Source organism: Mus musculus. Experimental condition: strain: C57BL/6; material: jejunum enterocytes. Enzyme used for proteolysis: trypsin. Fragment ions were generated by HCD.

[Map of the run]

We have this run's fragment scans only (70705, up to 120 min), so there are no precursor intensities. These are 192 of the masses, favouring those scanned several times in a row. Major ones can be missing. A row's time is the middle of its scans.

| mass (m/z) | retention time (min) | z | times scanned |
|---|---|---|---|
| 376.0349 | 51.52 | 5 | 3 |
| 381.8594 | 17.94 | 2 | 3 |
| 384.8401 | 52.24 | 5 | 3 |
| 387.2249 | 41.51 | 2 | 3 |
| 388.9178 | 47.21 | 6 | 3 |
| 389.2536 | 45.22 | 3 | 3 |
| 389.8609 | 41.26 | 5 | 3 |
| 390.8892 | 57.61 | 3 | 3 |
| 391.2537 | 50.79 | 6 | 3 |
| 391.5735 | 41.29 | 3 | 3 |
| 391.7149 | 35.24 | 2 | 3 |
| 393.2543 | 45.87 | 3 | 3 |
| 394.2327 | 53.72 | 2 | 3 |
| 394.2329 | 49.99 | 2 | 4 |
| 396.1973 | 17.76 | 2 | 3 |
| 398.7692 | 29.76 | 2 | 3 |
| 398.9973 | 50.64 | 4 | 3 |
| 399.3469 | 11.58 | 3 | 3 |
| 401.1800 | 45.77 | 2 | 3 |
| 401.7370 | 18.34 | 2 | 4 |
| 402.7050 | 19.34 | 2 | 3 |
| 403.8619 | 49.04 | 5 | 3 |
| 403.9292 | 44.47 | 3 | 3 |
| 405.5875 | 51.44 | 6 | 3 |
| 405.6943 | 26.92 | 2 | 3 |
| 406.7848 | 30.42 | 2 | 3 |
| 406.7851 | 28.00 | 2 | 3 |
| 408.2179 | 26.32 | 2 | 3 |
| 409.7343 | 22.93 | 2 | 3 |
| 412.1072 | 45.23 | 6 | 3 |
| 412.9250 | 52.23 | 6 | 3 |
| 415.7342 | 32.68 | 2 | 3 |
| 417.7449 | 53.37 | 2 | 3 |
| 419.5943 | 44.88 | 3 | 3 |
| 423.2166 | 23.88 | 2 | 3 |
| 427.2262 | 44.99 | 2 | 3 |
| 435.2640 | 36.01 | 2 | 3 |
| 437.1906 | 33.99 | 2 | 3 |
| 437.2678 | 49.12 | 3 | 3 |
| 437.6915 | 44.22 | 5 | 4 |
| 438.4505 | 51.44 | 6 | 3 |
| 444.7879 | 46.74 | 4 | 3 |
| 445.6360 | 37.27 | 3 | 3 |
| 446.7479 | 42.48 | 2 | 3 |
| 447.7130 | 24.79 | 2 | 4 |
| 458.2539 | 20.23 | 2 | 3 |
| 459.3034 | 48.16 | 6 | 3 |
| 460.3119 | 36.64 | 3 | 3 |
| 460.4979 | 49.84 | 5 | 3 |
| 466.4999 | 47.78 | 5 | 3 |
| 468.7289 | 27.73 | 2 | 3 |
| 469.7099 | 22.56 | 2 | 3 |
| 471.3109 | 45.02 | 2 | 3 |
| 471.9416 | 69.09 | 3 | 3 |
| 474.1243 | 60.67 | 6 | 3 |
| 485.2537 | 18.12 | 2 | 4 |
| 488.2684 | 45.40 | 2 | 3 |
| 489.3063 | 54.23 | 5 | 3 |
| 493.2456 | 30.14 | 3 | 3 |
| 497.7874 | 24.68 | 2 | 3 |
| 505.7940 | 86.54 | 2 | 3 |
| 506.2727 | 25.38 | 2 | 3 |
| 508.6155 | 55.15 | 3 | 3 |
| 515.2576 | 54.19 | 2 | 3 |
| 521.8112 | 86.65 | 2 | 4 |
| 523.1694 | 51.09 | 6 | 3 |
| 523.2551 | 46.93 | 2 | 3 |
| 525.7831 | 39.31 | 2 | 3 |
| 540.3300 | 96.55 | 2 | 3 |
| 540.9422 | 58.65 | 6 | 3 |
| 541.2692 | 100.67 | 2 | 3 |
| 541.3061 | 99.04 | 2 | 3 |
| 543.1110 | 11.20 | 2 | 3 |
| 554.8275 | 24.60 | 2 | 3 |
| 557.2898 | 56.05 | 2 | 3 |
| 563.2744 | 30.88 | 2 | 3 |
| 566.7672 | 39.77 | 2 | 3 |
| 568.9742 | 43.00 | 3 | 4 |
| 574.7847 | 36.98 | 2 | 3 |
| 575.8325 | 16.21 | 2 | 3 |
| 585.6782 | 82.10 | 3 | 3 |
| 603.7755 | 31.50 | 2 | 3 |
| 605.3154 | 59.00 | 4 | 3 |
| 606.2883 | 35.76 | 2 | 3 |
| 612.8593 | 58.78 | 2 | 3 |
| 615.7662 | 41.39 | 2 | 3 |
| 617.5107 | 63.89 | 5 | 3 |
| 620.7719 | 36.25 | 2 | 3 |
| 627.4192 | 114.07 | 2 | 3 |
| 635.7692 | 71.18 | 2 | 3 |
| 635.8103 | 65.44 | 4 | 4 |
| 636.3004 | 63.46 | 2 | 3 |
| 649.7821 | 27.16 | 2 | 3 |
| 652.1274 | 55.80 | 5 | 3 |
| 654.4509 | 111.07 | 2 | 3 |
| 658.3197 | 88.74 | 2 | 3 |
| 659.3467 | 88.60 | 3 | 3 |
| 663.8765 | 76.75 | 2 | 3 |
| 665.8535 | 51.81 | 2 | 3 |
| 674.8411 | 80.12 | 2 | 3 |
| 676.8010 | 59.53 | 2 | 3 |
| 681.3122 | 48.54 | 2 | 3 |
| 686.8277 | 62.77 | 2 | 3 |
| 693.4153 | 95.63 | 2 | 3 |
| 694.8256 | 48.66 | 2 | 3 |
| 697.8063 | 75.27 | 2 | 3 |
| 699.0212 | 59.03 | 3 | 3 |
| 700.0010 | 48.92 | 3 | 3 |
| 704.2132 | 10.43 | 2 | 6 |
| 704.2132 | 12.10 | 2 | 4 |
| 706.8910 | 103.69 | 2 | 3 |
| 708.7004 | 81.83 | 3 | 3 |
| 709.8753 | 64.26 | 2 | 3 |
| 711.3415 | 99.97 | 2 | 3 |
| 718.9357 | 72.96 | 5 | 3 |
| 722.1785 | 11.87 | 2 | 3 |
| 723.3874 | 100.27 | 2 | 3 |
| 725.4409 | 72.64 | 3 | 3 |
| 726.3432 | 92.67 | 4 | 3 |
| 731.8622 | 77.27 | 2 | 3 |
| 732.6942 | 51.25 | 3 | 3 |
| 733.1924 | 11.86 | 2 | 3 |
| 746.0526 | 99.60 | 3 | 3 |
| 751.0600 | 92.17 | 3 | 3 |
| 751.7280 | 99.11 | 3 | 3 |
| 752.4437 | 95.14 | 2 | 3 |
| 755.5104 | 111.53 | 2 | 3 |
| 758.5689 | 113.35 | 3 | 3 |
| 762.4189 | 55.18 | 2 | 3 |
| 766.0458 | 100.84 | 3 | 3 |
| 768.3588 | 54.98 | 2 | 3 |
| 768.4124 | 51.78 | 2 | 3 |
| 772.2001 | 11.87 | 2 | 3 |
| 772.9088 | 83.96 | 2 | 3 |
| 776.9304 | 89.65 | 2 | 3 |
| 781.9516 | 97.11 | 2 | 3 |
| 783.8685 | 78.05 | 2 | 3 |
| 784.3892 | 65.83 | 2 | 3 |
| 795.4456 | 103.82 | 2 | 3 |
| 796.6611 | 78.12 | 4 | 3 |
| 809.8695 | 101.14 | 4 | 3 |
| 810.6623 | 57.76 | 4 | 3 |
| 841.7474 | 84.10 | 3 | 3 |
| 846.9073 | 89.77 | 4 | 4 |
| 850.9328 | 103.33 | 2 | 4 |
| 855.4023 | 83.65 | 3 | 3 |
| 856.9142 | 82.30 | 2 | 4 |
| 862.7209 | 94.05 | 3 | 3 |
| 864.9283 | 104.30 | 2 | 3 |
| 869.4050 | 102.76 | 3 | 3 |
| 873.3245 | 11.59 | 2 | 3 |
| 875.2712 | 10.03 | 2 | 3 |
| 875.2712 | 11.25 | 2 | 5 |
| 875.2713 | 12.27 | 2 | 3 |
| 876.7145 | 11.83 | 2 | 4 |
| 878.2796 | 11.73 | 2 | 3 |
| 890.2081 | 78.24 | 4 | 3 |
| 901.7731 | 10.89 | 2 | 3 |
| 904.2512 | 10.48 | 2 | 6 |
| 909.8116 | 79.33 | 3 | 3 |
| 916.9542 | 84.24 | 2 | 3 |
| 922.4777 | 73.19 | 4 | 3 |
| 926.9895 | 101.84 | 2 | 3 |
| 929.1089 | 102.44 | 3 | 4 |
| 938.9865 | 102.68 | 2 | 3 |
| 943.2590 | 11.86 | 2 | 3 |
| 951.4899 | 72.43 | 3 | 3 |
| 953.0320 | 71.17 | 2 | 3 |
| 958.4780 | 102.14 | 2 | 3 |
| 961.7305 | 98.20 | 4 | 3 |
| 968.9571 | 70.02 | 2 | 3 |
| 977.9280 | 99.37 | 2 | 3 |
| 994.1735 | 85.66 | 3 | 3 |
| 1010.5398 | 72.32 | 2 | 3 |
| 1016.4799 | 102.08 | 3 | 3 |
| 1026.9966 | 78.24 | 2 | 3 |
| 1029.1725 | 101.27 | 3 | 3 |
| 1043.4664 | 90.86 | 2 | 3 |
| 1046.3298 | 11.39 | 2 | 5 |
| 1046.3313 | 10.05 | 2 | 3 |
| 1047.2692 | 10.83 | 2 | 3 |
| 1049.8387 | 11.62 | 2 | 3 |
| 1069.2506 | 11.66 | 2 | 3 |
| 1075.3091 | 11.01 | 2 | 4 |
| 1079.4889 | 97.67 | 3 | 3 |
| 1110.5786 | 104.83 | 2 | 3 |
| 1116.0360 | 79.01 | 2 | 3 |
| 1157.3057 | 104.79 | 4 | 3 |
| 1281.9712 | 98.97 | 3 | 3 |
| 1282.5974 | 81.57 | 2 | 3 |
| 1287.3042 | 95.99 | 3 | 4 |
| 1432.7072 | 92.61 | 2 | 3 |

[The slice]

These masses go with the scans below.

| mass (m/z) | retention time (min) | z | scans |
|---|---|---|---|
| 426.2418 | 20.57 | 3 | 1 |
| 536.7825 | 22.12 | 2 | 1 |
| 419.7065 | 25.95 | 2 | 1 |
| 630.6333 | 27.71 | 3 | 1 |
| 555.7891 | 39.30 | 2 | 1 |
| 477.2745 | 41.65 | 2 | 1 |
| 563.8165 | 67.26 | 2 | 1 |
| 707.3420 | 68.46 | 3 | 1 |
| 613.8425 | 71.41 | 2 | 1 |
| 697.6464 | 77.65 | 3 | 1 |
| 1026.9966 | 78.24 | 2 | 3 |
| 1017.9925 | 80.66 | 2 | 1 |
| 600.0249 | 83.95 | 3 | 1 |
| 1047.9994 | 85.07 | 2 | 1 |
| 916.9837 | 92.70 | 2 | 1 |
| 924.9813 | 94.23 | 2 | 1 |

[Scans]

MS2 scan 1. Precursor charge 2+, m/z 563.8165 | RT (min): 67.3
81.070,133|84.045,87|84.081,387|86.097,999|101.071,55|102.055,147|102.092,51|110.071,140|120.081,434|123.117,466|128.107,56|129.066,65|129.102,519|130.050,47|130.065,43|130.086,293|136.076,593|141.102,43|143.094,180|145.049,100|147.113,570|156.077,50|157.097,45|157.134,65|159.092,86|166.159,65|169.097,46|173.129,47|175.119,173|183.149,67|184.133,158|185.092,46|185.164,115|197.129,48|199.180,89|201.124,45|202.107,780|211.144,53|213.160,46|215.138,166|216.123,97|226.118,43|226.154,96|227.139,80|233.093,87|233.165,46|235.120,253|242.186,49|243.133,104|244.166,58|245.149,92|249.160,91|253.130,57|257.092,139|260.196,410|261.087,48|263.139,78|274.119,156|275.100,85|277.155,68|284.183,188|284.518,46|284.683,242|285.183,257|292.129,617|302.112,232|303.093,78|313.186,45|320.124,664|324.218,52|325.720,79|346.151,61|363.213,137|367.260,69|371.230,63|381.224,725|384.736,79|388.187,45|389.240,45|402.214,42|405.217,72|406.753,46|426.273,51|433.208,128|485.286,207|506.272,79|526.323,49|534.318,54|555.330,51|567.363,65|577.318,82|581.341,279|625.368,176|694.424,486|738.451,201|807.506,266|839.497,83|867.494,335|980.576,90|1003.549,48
Call: [Acetyl]-NYLLSLPHK [fair]
Interpreted peaks: {"147.113": "y1+", "381.224": "y3+", "581.341": "y5+", "694.424": "y6+", "807.506": "y7+", "320.124": "b2+", "433.208": "b3+", "129.102": "y1-H2O+", "130.086": "y1-NH3+", "363.213": "y3-H2O+", "302.112": "b2-H2O+", "129.066": "a1+", "292.129": "a2+", "405.217": "a3+", "84.081": "imm(K-NH3)", "86.097": "imm(L/I)", "110.071": "imm(H)", "136.076": "imm(Y)"}

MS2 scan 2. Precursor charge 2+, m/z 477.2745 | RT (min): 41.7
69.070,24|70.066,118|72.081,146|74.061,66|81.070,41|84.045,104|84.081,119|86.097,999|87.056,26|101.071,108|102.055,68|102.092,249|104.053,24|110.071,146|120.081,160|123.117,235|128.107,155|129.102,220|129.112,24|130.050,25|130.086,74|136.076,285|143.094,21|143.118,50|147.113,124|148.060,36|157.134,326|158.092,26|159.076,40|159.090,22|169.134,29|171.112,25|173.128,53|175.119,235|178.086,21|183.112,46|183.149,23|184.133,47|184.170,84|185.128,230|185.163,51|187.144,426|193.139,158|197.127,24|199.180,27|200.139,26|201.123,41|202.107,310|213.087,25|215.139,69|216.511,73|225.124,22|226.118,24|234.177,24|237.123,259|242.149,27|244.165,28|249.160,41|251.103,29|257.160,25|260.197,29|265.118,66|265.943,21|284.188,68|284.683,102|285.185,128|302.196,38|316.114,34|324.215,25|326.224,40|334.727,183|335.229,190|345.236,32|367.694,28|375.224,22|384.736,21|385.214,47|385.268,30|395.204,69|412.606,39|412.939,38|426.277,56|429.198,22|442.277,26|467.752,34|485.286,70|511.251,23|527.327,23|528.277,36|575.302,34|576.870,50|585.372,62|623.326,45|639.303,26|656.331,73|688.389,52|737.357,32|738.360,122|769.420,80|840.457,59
Call: IAIQH[Oxidation]LDK [fair]
Interpreted peaks: {"147.113": "y1+", "375.224": "y3+", "528.277": "y4+", "656.331": "y5+", "769.420": "y6+", "385.214": "y6++", "840.457": "y7+", "185.128": "b2+", "129.102": "y1-H2O+", "130.086": "y1-NH3+", "511.251": "y4-NH3+", "639.303": "y5-NH3+", "157.134": "a2+", "395.204": "internal IQH[Oxidation]", "84.045": "imm(Q-NH3)", "84.081": "imm(K-NH3)", "86.097": "imm(L/I)", "101.071": "imm(Q)", "110.071": "imm(H)"}

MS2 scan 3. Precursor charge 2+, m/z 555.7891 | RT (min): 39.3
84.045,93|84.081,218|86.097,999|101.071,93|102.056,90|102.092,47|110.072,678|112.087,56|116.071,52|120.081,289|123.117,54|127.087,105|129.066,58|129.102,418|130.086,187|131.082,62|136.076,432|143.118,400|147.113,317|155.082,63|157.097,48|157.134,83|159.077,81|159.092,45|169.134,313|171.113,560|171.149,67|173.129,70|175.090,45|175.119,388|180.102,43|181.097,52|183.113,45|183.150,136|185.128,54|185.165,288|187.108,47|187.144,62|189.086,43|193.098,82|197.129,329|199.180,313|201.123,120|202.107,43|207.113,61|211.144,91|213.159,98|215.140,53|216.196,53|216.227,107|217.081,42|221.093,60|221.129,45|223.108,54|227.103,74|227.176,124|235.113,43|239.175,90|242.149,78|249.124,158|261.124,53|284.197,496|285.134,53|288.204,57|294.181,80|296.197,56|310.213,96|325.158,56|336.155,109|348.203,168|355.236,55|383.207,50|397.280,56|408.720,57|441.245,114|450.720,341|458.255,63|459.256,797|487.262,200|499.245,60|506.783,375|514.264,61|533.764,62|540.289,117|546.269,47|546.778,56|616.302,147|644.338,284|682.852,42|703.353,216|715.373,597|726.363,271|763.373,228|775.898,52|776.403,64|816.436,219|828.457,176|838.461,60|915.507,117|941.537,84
Call: unidentified

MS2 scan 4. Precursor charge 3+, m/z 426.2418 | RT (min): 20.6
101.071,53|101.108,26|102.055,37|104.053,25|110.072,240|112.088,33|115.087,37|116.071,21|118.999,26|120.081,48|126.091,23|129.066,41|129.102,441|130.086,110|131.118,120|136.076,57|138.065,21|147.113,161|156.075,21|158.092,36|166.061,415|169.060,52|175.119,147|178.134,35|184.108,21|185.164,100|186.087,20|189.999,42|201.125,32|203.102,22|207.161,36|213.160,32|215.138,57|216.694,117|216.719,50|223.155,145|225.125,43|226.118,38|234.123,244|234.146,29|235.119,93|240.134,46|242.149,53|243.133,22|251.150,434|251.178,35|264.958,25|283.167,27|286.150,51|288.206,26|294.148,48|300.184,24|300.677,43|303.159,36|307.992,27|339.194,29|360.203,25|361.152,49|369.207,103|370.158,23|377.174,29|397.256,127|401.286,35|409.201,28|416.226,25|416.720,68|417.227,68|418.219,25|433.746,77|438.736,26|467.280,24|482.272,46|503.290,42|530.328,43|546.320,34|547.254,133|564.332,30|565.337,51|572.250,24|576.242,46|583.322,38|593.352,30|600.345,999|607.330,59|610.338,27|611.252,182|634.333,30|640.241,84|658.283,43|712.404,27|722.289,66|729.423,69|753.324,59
Call: GQKPHQAEILR [good]
Interpreted peaks: {"175.119": "y1+", "288.206": "y2+", "401.286": "y3+", "530.328": "y4+", "729.423": "y6+", "433.746": "y7++", "482.272": "y8++", "546.320": "y9++", "186.087": "b2+", "712.404": "y6-NH3+", "169.060": "b2-NH3+", "158.092": "a2+", "101.071": "imm(Q)", "101.108": "imm(K)", "102.055": "imm(E)", "110.072": "imm(H)", "112.088": "imm(R-NH3)"}

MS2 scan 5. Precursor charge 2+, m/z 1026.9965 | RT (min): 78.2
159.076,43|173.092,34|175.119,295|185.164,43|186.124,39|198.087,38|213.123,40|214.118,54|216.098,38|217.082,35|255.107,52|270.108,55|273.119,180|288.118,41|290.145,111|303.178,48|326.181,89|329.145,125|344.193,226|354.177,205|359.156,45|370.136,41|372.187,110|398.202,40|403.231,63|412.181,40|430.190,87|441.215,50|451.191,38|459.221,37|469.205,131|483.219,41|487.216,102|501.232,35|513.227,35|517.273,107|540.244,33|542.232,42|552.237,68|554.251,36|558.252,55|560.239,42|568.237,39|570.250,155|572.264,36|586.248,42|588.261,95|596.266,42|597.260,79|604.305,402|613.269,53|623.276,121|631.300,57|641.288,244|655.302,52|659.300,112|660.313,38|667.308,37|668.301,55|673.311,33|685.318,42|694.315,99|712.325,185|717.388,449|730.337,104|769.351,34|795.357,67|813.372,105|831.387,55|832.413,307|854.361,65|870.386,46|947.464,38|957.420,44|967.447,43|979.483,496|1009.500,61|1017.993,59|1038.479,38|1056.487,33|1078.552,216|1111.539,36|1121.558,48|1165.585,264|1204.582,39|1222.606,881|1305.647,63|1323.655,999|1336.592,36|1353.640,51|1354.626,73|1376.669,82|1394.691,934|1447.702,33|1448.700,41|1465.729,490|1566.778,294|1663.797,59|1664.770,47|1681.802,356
Call: GTGGVDTAATGSVFDISNLDR [firm]
Interpreted peaks: {"175.119": "y1+", "290.145": "y2+", "403.231": "y3+", "517.273": "y4+", "604.305": "y5+", "717.388": "y6+", "832.413": "y7+", "979.483": "y8+", "1078.552": "y9+", "1165.585": "y10+", "1222.606": "y11+", "1323.655": "y12+", "1394.691": "y13+", "1465.729": "y14+", "1566.778": "y15+", "1681.802": "y16+", "159.076": "b2+", "216.098": "b3+", "273.119": "b4+", "372.187": "b5+", "487.216": "b6+", "588.261": "b7+", "659.300": "b8+", "730.337": "b9+", "831.387": "b10+", "1336.592": "b15+", "1305.647": "y12-H2O+", "1376.669": "y13-H2O+", "1448.700": "y14-NH3+", "1663.797": "y16-H2O+", "1664.770": "y16-NH3+", "198.087": "b3-H2O+", "255.107": "b4-H2O+", "354.177": "b5-H2O+", "469.205": "b6-H2O+", "570.250": "b7-H2O+", "641.288": "b8-H2O+", "712.325": "b9-H2O+", "813.372": "b10-H2O+", "957.420": "b12-H2O+", "1056.487": "b13-H2O+", "344.193": "a5+", "459.221": "a6+", "631.300": "a8+", "1017.993": "parent-H2O++", "173.092": "internal TA", "214.118": "internal GGV", "217.082": "internal DT", "270.108": "internal DTA-H2O", "288.118": "internal DTA", "329.145": "internal GGVD", "359.156": "internal DTAA"}

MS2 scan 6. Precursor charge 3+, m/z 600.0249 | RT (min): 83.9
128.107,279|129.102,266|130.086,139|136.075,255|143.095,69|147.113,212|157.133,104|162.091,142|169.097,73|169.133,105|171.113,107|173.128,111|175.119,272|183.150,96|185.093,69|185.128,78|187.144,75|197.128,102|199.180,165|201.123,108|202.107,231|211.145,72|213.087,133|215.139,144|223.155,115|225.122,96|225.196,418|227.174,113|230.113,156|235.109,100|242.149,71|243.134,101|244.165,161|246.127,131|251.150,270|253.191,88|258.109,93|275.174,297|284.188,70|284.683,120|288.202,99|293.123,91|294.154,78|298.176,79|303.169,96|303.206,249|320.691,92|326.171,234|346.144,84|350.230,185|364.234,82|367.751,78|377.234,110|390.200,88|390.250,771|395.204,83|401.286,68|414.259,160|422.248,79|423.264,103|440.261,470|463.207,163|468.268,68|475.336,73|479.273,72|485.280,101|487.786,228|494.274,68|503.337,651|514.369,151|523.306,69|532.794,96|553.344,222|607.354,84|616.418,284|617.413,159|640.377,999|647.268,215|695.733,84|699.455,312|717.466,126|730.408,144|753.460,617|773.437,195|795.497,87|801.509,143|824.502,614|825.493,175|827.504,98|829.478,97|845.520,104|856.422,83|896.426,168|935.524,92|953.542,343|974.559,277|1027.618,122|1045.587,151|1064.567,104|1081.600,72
Call: [Delta:H(2)C(2)]-ILHLLTQEALSIHGVK [good]
Interpreted peaks: {"147.113": "y1+", "303.206": "y3+", "440.261": "y4+", "553.344": "y5+", "640.377": "y6+", "320.691": "y6++", "753.460": "y7+", "377.234": "y7++", "824.502": "y8+", "953.542": "y9+", "1081.600": "y10+", "773.437": "y14++", "253.191": "b2+", "390.250": "b3+", "503.337": "b4+", "616.418": "b5+", "717.466": "b6+", "845.520": "b7+", "423.264": "b7++", "974.559": "b8+", "487.786": "b8++", "523.306": "b9++", "129.102": "y1-H2O+", "130.086": "y1-NH3+", "422.248": "y4-H2O+", "935.524": "y9-H2O+", "468.268": "y9-H2O++", "1064.567": "y10-NH3+", "532.794": "y10-NH3++", "699.455": "b6-H2O+", "350.230": "b6-H2O++", "827.504": "b7-H2O+", "414.259": "b7-H2O++", "479.273": "b8-NH3++", "225.196": "a2+", "475.336": "a4+", "157.133": "internal AL-CO", "173.128": "internal LS-CO", "185.128": "internal AL", "187.144": "internal LT-CO", "197.128": "internal LT-H2O", "199.180": "internal LL-CO", "201.123": "internal LS", "215.139": "internal LT", "223.155": "internal LH-CO", "227.174": "internal LL", "230.113": "internal TQ", "251.150": "internal LH", "258.109": "internal QE", "294.154": "internal HGV", "364.234": "internal LHL", "395.204": "internal SIHG"}

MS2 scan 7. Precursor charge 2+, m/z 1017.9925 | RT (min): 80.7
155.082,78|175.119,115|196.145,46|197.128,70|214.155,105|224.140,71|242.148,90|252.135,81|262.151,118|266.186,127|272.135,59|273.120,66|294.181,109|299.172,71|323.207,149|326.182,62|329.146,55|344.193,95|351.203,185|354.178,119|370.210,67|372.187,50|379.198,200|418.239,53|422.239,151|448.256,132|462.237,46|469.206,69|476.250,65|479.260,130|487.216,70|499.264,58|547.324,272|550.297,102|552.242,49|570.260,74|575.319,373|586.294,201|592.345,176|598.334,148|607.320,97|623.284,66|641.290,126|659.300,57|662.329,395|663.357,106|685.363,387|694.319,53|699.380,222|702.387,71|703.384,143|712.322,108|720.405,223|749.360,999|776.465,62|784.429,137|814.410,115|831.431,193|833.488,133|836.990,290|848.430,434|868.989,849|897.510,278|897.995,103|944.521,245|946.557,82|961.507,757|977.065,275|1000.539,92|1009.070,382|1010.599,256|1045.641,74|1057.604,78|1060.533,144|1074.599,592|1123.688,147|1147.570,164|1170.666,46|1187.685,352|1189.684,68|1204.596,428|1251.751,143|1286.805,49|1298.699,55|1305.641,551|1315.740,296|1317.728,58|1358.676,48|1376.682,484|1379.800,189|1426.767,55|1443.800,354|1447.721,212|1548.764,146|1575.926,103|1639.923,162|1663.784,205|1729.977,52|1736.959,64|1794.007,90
Compared with scan 5, this peptide measures about 18.01 Da lighter. Shared peaks include that scan's b4+, b5+, b6+, b8+ and y1+. Moved by the same mass: that scan's y2+ to 272.135, y4+ to 499.264, y5+ to 586.294, y6+ to 699.380, y7+ to 814.410.
Call: GTGGVDTAATGSVFDISNLD[Dehydrated]R [good]
Interpreted peaks: {"175.119": "y1+", "272.135": "y2+", "499.264": "y4+", "586.294": "y5+", "699.380": "y6+", "814.410": "y7+", "1060.533": "y9+", "1147.570": "y10+", "1204.596": "y11+", "1305.641": "y12+", "1376.682": "y13+", "1447.721": "y14+", "1548.764": "y15+", "1663.784": "y16+", "273.120": "b4+", "372.187": "b5+", "487.216": "b6+", "659.300": "b8+", "1358.676": "y13-H2O+", "354.178": "b5-H2O+", "469.206": "b6-H2O+", "641.290": "b8-H2O+", "712.322": "b9-H2O+", "344.193": "a5+", "329.146": "internal GGVD"}

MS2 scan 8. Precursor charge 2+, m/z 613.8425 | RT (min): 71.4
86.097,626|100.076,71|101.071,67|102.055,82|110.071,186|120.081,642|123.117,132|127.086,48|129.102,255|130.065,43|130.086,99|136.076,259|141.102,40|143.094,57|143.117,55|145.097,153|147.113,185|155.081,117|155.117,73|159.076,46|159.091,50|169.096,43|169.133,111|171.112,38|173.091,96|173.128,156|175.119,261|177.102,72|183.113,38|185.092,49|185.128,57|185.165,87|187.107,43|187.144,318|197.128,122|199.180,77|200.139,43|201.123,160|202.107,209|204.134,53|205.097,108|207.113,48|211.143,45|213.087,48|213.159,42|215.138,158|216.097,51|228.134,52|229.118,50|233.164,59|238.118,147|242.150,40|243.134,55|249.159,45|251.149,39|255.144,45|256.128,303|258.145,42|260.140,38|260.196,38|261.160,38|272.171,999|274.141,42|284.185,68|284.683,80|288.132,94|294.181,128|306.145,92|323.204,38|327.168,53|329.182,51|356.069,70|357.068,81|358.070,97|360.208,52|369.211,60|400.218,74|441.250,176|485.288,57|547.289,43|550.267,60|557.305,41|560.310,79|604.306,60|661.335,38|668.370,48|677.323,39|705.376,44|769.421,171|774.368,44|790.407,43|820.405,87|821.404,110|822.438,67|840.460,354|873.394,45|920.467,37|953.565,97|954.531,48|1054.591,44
Call: ATTLATNIFFK [firm]
Interpreted peaks: {"147.113": "y1+", "294.181": "y2+", "441.250": "y3+", "668.370": "y5+", "769.421": "y6+", "840.460": "y7+", "1054.591": "y9+", "173.091": "b2+", "274.141": "b3+", "129.102": "y1-H2O+", "130.086": "y1-NH3+", "155.081": "b2-H2O+", "256.128": "b3-H2O+", "369.211": "b4-H2O+", "145.097": "a2+", "329.182": "internal TNI", "400.218": "internal LATN", "86.097": "imm(L/I)", "120.081": "imm(F)"}

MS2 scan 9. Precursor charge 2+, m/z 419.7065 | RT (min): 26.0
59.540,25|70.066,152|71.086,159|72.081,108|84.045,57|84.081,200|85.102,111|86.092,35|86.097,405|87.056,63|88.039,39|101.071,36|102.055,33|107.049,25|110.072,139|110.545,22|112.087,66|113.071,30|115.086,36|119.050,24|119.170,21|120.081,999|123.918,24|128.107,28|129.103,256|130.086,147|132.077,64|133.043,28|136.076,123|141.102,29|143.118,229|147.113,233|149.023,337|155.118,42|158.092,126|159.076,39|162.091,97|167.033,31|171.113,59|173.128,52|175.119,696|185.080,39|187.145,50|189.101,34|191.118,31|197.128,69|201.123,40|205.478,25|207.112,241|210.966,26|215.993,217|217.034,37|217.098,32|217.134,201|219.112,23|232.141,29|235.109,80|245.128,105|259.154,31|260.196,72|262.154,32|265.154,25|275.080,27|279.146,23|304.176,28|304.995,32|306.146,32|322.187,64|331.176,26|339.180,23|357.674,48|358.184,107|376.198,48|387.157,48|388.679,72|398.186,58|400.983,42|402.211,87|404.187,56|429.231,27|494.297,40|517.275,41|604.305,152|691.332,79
Call: FSSINDR [good]
Interpreted peaks: {"175.119": "y1+", "404.187": "y3+", "517.275": "y4+", "604.305": "y5+", "691.332": "y6+", "235.109": "b2+", "158.092": "y1-NH3+", "387.157": "y3-NH3+", "217.098": "b2-H2O+", "207.112": "a2+", "86.097": "imm(L/I)", "87.056": "imm(N)", "88.039": "imm(D)", "112.087": "imm(R-NH3)", "120.081": "imm(F)"}

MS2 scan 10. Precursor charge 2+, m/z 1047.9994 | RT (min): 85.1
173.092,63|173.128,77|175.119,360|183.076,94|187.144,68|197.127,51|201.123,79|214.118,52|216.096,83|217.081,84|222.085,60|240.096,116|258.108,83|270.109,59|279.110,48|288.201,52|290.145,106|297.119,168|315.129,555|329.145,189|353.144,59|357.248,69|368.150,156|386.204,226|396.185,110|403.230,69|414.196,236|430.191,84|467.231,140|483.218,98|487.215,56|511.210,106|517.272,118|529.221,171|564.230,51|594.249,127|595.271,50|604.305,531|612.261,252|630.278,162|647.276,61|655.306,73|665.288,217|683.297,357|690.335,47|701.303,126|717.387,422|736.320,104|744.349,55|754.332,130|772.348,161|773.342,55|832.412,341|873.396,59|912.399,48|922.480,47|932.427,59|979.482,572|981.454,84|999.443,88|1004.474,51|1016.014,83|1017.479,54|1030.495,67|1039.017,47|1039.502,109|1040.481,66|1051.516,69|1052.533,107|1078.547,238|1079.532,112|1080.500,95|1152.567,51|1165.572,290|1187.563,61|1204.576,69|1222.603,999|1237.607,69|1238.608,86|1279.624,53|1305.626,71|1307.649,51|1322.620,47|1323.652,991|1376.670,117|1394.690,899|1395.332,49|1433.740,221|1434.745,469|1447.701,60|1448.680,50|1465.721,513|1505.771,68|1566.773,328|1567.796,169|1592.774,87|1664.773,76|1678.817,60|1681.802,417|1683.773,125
Against scan 5, this peptide measures about 42.01 Da heavier. Shared peaks include that scan's y9+, y10+, y11+, y12+, y13+, y14+, y15+ and y16+. Shifted by that mass: that scan's b3+ to 258.108, b4+ to 315.129, b5+ to 414.196, b6+ to 529.221, b7+ to 630.278.
Call: [Acetyl]-GTGGVDTAATGSVFDISNLDR [tentative]
Interpreted peaks: {"175.119": "y1+", "290.145": "y2+", "403.230": "y3+", "517.272": "y4+", "604.305": "y5+", "717.387": "y6+", "832.412": "y7+", "979.482": "y8+", "1078.547": "y9+", "1165.572": "y10+", "1222.603": "y11+", "1323.652": "y12+", "1394.690": "y13+", "1465.721": "y14+", "1566.773": "y15+", "1681.802": "y16+", "258.108": "b3+", "315.129": "b4+", "414.196": "b5+", "529.221": "b6+", "630.278": "b7+", "701.303": "b8+", "772.348": "b9+", "873.396": "b10+", "386.204": "y3-NH3+", "1305.626": "y12-H2O+", "1376.670": "y13-H2O+", "1447.701": "y14-H2O+", "1664.773": "y16-NH3+", "183.076": "b2-H2O+", "240.096": "b3-H2O+", "297.119": "b4-H2O+", "396.185": "b5-H2O+", "511.210": "b6-H2O+", "612.261": "b7-H2O+", "683.297": "b8-H2O+", "754.332": "b9-H2O+", "912.399": "b11-H2O+", "999.443": "b12-H2O+", "173.092": "a2+", "744.349": "a9+", "173.128": "internal IS-CO", "201.123": "internal IS", "214.118": "internal GGV", "216.096": "internal TGG", "217.081": "internal DT", "329.145": "internal GGVD", "430.191": "internal DISN"}

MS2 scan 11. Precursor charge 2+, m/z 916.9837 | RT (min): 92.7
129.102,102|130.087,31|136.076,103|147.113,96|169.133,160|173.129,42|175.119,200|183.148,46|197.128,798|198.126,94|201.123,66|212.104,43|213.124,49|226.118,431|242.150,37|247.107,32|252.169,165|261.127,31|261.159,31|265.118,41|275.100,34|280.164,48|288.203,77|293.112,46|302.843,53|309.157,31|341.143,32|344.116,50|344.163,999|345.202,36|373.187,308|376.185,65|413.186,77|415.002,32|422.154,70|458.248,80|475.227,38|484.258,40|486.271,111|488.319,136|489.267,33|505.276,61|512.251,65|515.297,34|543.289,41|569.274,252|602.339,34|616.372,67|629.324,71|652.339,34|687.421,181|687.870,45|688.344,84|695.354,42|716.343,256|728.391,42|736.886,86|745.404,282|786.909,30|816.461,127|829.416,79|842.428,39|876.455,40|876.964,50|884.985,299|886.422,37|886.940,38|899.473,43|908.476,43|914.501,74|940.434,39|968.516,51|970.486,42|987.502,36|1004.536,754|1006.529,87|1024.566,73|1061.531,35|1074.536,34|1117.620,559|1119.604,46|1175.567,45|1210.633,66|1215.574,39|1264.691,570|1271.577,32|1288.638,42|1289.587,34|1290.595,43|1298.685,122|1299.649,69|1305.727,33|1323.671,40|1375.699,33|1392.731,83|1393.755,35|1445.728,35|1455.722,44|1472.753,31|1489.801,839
Call: [Delta:H(2)C(2)]-LGM[Oxidation]PQFLSTEAQSLLR [good]
Interpreted peaks: {"175.119": "y1+", "288.203": "y2+", "488.319": "y4+", "616.372": "y5+", "687.421": "y6+", "816.461": "y7+", "1004.536": "y9+", "1117.620": "y10+", "1264.691": "y11+", "1489.801": "y13+", "745.404": "y13++", "197.128": "b2+", "344.163": "b3+", "569.274": "b5+", "716.343": "b6+", "987.502": "y9-NH3+", "687.870": "y12-H2O++", "736.886": "y13-NH3++", "280.164": "b3-CH4SO+", "505.276": "b5-CH4SO+", "169.133": "a2+", "688.344": "a6+", "884.985": "parent-CH4SO++", "908.476": "parent-NH3++", "173.129": "internal LS-CO", "201.123": "internal LS", "226.118": "internal PQ", "261.159": "internal FL", "373.187": "internal PQF", "486.271": "internal PQFL"}

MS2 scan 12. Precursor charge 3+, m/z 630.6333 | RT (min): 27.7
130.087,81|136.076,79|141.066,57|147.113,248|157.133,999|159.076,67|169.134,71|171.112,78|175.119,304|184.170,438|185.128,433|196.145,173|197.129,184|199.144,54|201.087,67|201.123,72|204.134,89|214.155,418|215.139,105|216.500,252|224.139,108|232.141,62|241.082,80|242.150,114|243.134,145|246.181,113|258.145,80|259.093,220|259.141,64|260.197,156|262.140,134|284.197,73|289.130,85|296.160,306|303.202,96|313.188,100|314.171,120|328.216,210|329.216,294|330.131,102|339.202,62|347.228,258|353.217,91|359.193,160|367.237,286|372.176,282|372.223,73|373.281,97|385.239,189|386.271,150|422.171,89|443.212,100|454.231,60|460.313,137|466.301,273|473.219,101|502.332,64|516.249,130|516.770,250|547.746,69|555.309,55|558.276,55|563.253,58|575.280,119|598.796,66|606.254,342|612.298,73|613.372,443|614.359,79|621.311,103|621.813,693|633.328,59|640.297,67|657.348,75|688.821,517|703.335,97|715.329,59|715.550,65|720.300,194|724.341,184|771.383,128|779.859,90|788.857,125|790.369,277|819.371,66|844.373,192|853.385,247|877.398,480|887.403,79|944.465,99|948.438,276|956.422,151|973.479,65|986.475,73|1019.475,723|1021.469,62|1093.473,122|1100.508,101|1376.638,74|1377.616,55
Call: AIEEAPSVHHVNPSC[Carbamidomethyl]KD [firm]
Interpreted peaks: {"262.140": "y2+", "422.171": "y3+", "606.254": "y5+", "720.300": "y6+", "819.371": "y7+", "956.422": "y8+", "1093.473": "y9+", "640.297": "y11++", "1376.638": "y12+", "688.821": "y12++", "724.341": "y13++", "788.857": "y14++", "853.385": "y15++", "185.128": "b2+", "314.171": "b3+", "443.212": "b4+", "715.329": "y13-H2O++", "779.859": "y14-H2O++", "844.373": "y15-H2O++", "296.160": "b3-H2O+", "157.133": "a2+", "330.131": "internal EEA", "372.176": "internal IEE", "473.219": "internal PSC[Carbamidomethyl]K", "558.276": "internal PSVHH", "657.348": "internal PSVHHV"}

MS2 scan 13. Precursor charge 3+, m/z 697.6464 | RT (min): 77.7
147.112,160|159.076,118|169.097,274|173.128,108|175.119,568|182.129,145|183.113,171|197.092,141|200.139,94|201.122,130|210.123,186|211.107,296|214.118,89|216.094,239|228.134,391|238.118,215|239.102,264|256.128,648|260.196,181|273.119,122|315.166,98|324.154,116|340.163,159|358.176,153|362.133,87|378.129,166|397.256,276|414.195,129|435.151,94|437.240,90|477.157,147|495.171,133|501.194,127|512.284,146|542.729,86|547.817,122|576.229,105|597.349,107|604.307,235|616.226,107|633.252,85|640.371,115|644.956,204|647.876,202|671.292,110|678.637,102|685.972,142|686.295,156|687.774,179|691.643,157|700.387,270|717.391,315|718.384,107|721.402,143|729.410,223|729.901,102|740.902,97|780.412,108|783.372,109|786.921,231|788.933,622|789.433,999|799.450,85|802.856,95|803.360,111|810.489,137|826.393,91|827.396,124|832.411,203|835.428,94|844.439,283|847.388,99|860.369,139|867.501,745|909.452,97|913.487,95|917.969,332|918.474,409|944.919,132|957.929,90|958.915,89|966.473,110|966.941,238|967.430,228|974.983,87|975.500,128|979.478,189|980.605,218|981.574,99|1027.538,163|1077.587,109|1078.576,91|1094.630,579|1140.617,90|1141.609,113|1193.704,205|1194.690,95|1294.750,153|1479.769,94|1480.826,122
Call: no peptide assigned

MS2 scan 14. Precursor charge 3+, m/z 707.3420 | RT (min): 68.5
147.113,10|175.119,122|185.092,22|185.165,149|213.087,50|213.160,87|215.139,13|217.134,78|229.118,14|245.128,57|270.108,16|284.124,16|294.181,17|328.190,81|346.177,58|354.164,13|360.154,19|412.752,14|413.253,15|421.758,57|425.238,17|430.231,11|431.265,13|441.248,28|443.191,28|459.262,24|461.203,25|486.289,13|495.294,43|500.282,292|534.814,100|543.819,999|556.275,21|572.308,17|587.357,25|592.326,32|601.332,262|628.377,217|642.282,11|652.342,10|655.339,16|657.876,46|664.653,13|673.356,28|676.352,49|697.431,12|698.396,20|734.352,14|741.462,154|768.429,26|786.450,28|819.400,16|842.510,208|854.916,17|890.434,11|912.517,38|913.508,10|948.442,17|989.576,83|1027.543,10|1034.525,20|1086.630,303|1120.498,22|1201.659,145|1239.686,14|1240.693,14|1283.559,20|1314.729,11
Call: AGPDAAGIALYSHEDVC[Carbamidomethyl]VFK [good]
Interpreted peaks: {"147.113": "y1+", "294.181": "y2+", "652.342": "y5+", "1120.498": "y9+", "1283.559": "y10+", "642.282": "y10++", "734.352": "y12++", "819.400": "y14++", "854.916": "y15++", "890.434": "y16++", "664.653": "y18+++"}
Probable second peptide in the scan: VLDPFTIKPLDR [z=2] - y1+ 175.119, b2+ 213.160, b4+ 425.238, y4+ 500.282, b5+ 572.308, y5+ 628.377, y6+ 741.462, y8+ 989.576, b11+ 1239.686, y11+ 1314.729

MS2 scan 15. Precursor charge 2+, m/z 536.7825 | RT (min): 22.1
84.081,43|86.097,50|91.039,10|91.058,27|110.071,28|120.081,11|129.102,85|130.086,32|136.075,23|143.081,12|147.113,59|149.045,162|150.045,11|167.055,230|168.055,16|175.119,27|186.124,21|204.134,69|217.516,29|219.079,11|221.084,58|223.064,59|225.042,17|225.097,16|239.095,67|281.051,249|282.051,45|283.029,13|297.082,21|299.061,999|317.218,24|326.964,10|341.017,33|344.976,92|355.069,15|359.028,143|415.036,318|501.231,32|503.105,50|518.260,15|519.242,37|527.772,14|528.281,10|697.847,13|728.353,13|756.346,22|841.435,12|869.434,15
Call: C[Carbamidomethyl]RPSPSALGK [good]
Interpreted peaks: {"147.113": "y1+", "204.134": "y2+", "317.218": "y3+", "756.346": "b7+", "869.434": "b8+", "129.102": "y1-H2O+", "130.086": "y1-NH3+", "186.124": "y2-H2O+", "728.353": "a7+", "841.435": "a8+", "527.772": "parent-H2O++", "84.081": "imm(K-NH3)", "86.097": "imm(L/I)"}

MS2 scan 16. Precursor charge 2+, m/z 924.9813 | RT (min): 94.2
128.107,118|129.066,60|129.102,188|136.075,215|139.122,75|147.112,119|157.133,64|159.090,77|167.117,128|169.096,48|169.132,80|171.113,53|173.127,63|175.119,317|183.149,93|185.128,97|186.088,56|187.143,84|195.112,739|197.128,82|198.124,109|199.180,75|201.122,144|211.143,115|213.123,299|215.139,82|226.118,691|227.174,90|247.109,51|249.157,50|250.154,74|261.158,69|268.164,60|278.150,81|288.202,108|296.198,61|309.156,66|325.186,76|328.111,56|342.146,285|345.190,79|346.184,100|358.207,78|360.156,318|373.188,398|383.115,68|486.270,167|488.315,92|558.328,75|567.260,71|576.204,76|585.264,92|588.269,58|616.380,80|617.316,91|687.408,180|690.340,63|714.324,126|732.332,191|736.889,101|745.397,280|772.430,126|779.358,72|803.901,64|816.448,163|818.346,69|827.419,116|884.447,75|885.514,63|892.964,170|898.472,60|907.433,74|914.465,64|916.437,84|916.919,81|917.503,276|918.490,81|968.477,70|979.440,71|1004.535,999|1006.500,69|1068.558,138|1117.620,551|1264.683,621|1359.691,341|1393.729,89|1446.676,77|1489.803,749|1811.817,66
Relative to scan 11, the neutral mass is about 16.00 Da heavier. Shared peaks include that scan's y5+, y6+, y7+, y9+, y10+, y11+, y13+ and y13++. Moved by the same mass: that scan's b2+ to 213.123, b3+ to 360.156, b5+ to 585.264, b6+ to 732.332.
Call: [Acetyl]-LGM[Oxidation]PQFLSTEAQSLLR [fair]
Interpreted peaks: {"175.119": "y1+", "288.202": "y2+", "488.315": "y4+", "616.380": "y5+", "687.408": "y6+", "816.448": "y7+", "917.503": "y8+", "1004.535": "y9+", "1117.620": "y10+", "1264.683": "y11+", "1489.803": "y13+", "745.397": "y13++", "213.123": "b2+", "360.156": "b3+", "585.264": "b5+", "732.332": "b6+", "736.889": "y13-NH3++", "195.112": "b2-H2O+", "342.146": "b3-H2O+", "567.260": "b5-H2O+", "714.324": "b6-H2O+", "827.419": "b7-H2O+", "128.107": "a1+", "185.128": "a2+", "173.127": "internal LS-CO", "198.124": "internal PQ-CO", "199.180": "internal LL-CO", "201.122": "internal LS", "226.118": "internal PQ", "227.174": "internal LL", "261.158": "internal FL", "373.188": "internal PQF", "486.270": "internal PQFL"}

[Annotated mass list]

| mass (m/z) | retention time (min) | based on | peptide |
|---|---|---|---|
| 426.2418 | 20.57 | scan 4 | GQKPHQAEILR |
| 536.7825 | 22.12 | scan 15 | C[Carbamidomethyl]RPSPSALGK |
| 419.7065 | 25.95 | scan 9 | FSSINDR |
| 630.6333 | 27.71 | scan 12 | AIEEAPSVHHVNPSC[Carbamidomethyl]KD |
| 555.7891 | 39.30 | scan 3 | unknown |
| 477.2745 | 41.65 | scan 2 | IAIQH[Oxidation]LDK (uncertain) |
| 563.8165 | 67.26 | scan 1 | [Acetyl]-NYLLSLPHK (uncertain) |
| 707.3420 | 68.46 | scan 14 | AGPDAAGIALYSHEDVC[Carbamidomethyl]VFK |
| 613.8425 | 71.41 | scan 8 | ATTLATNIFFK |
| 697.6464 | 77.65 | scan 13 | unknown |
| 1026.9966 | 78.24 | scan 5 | GTGGVDTAATGSVFDISNLDR |
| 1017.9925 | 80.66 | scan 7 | GTGGVDTAATGSVFDISNLD[Dehydrated]R |
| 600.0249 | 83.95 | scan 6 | [Delta:H(2)C(2)]-ILHLLTQEALSIHGVK |
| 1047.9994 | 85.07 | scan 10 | [Acetyl]-GTGGVDTAATGSVFDISNLDR (uncertain) |
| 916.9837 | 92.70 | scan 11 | [Delta:H(2)C(2)]-LGM[Oxidation]PQFLSTEAQSLLR |
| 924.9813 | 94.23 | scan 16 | [Acetyl]-LGM[Oxidation]PQFLSTEAQSLLR (uncertain) |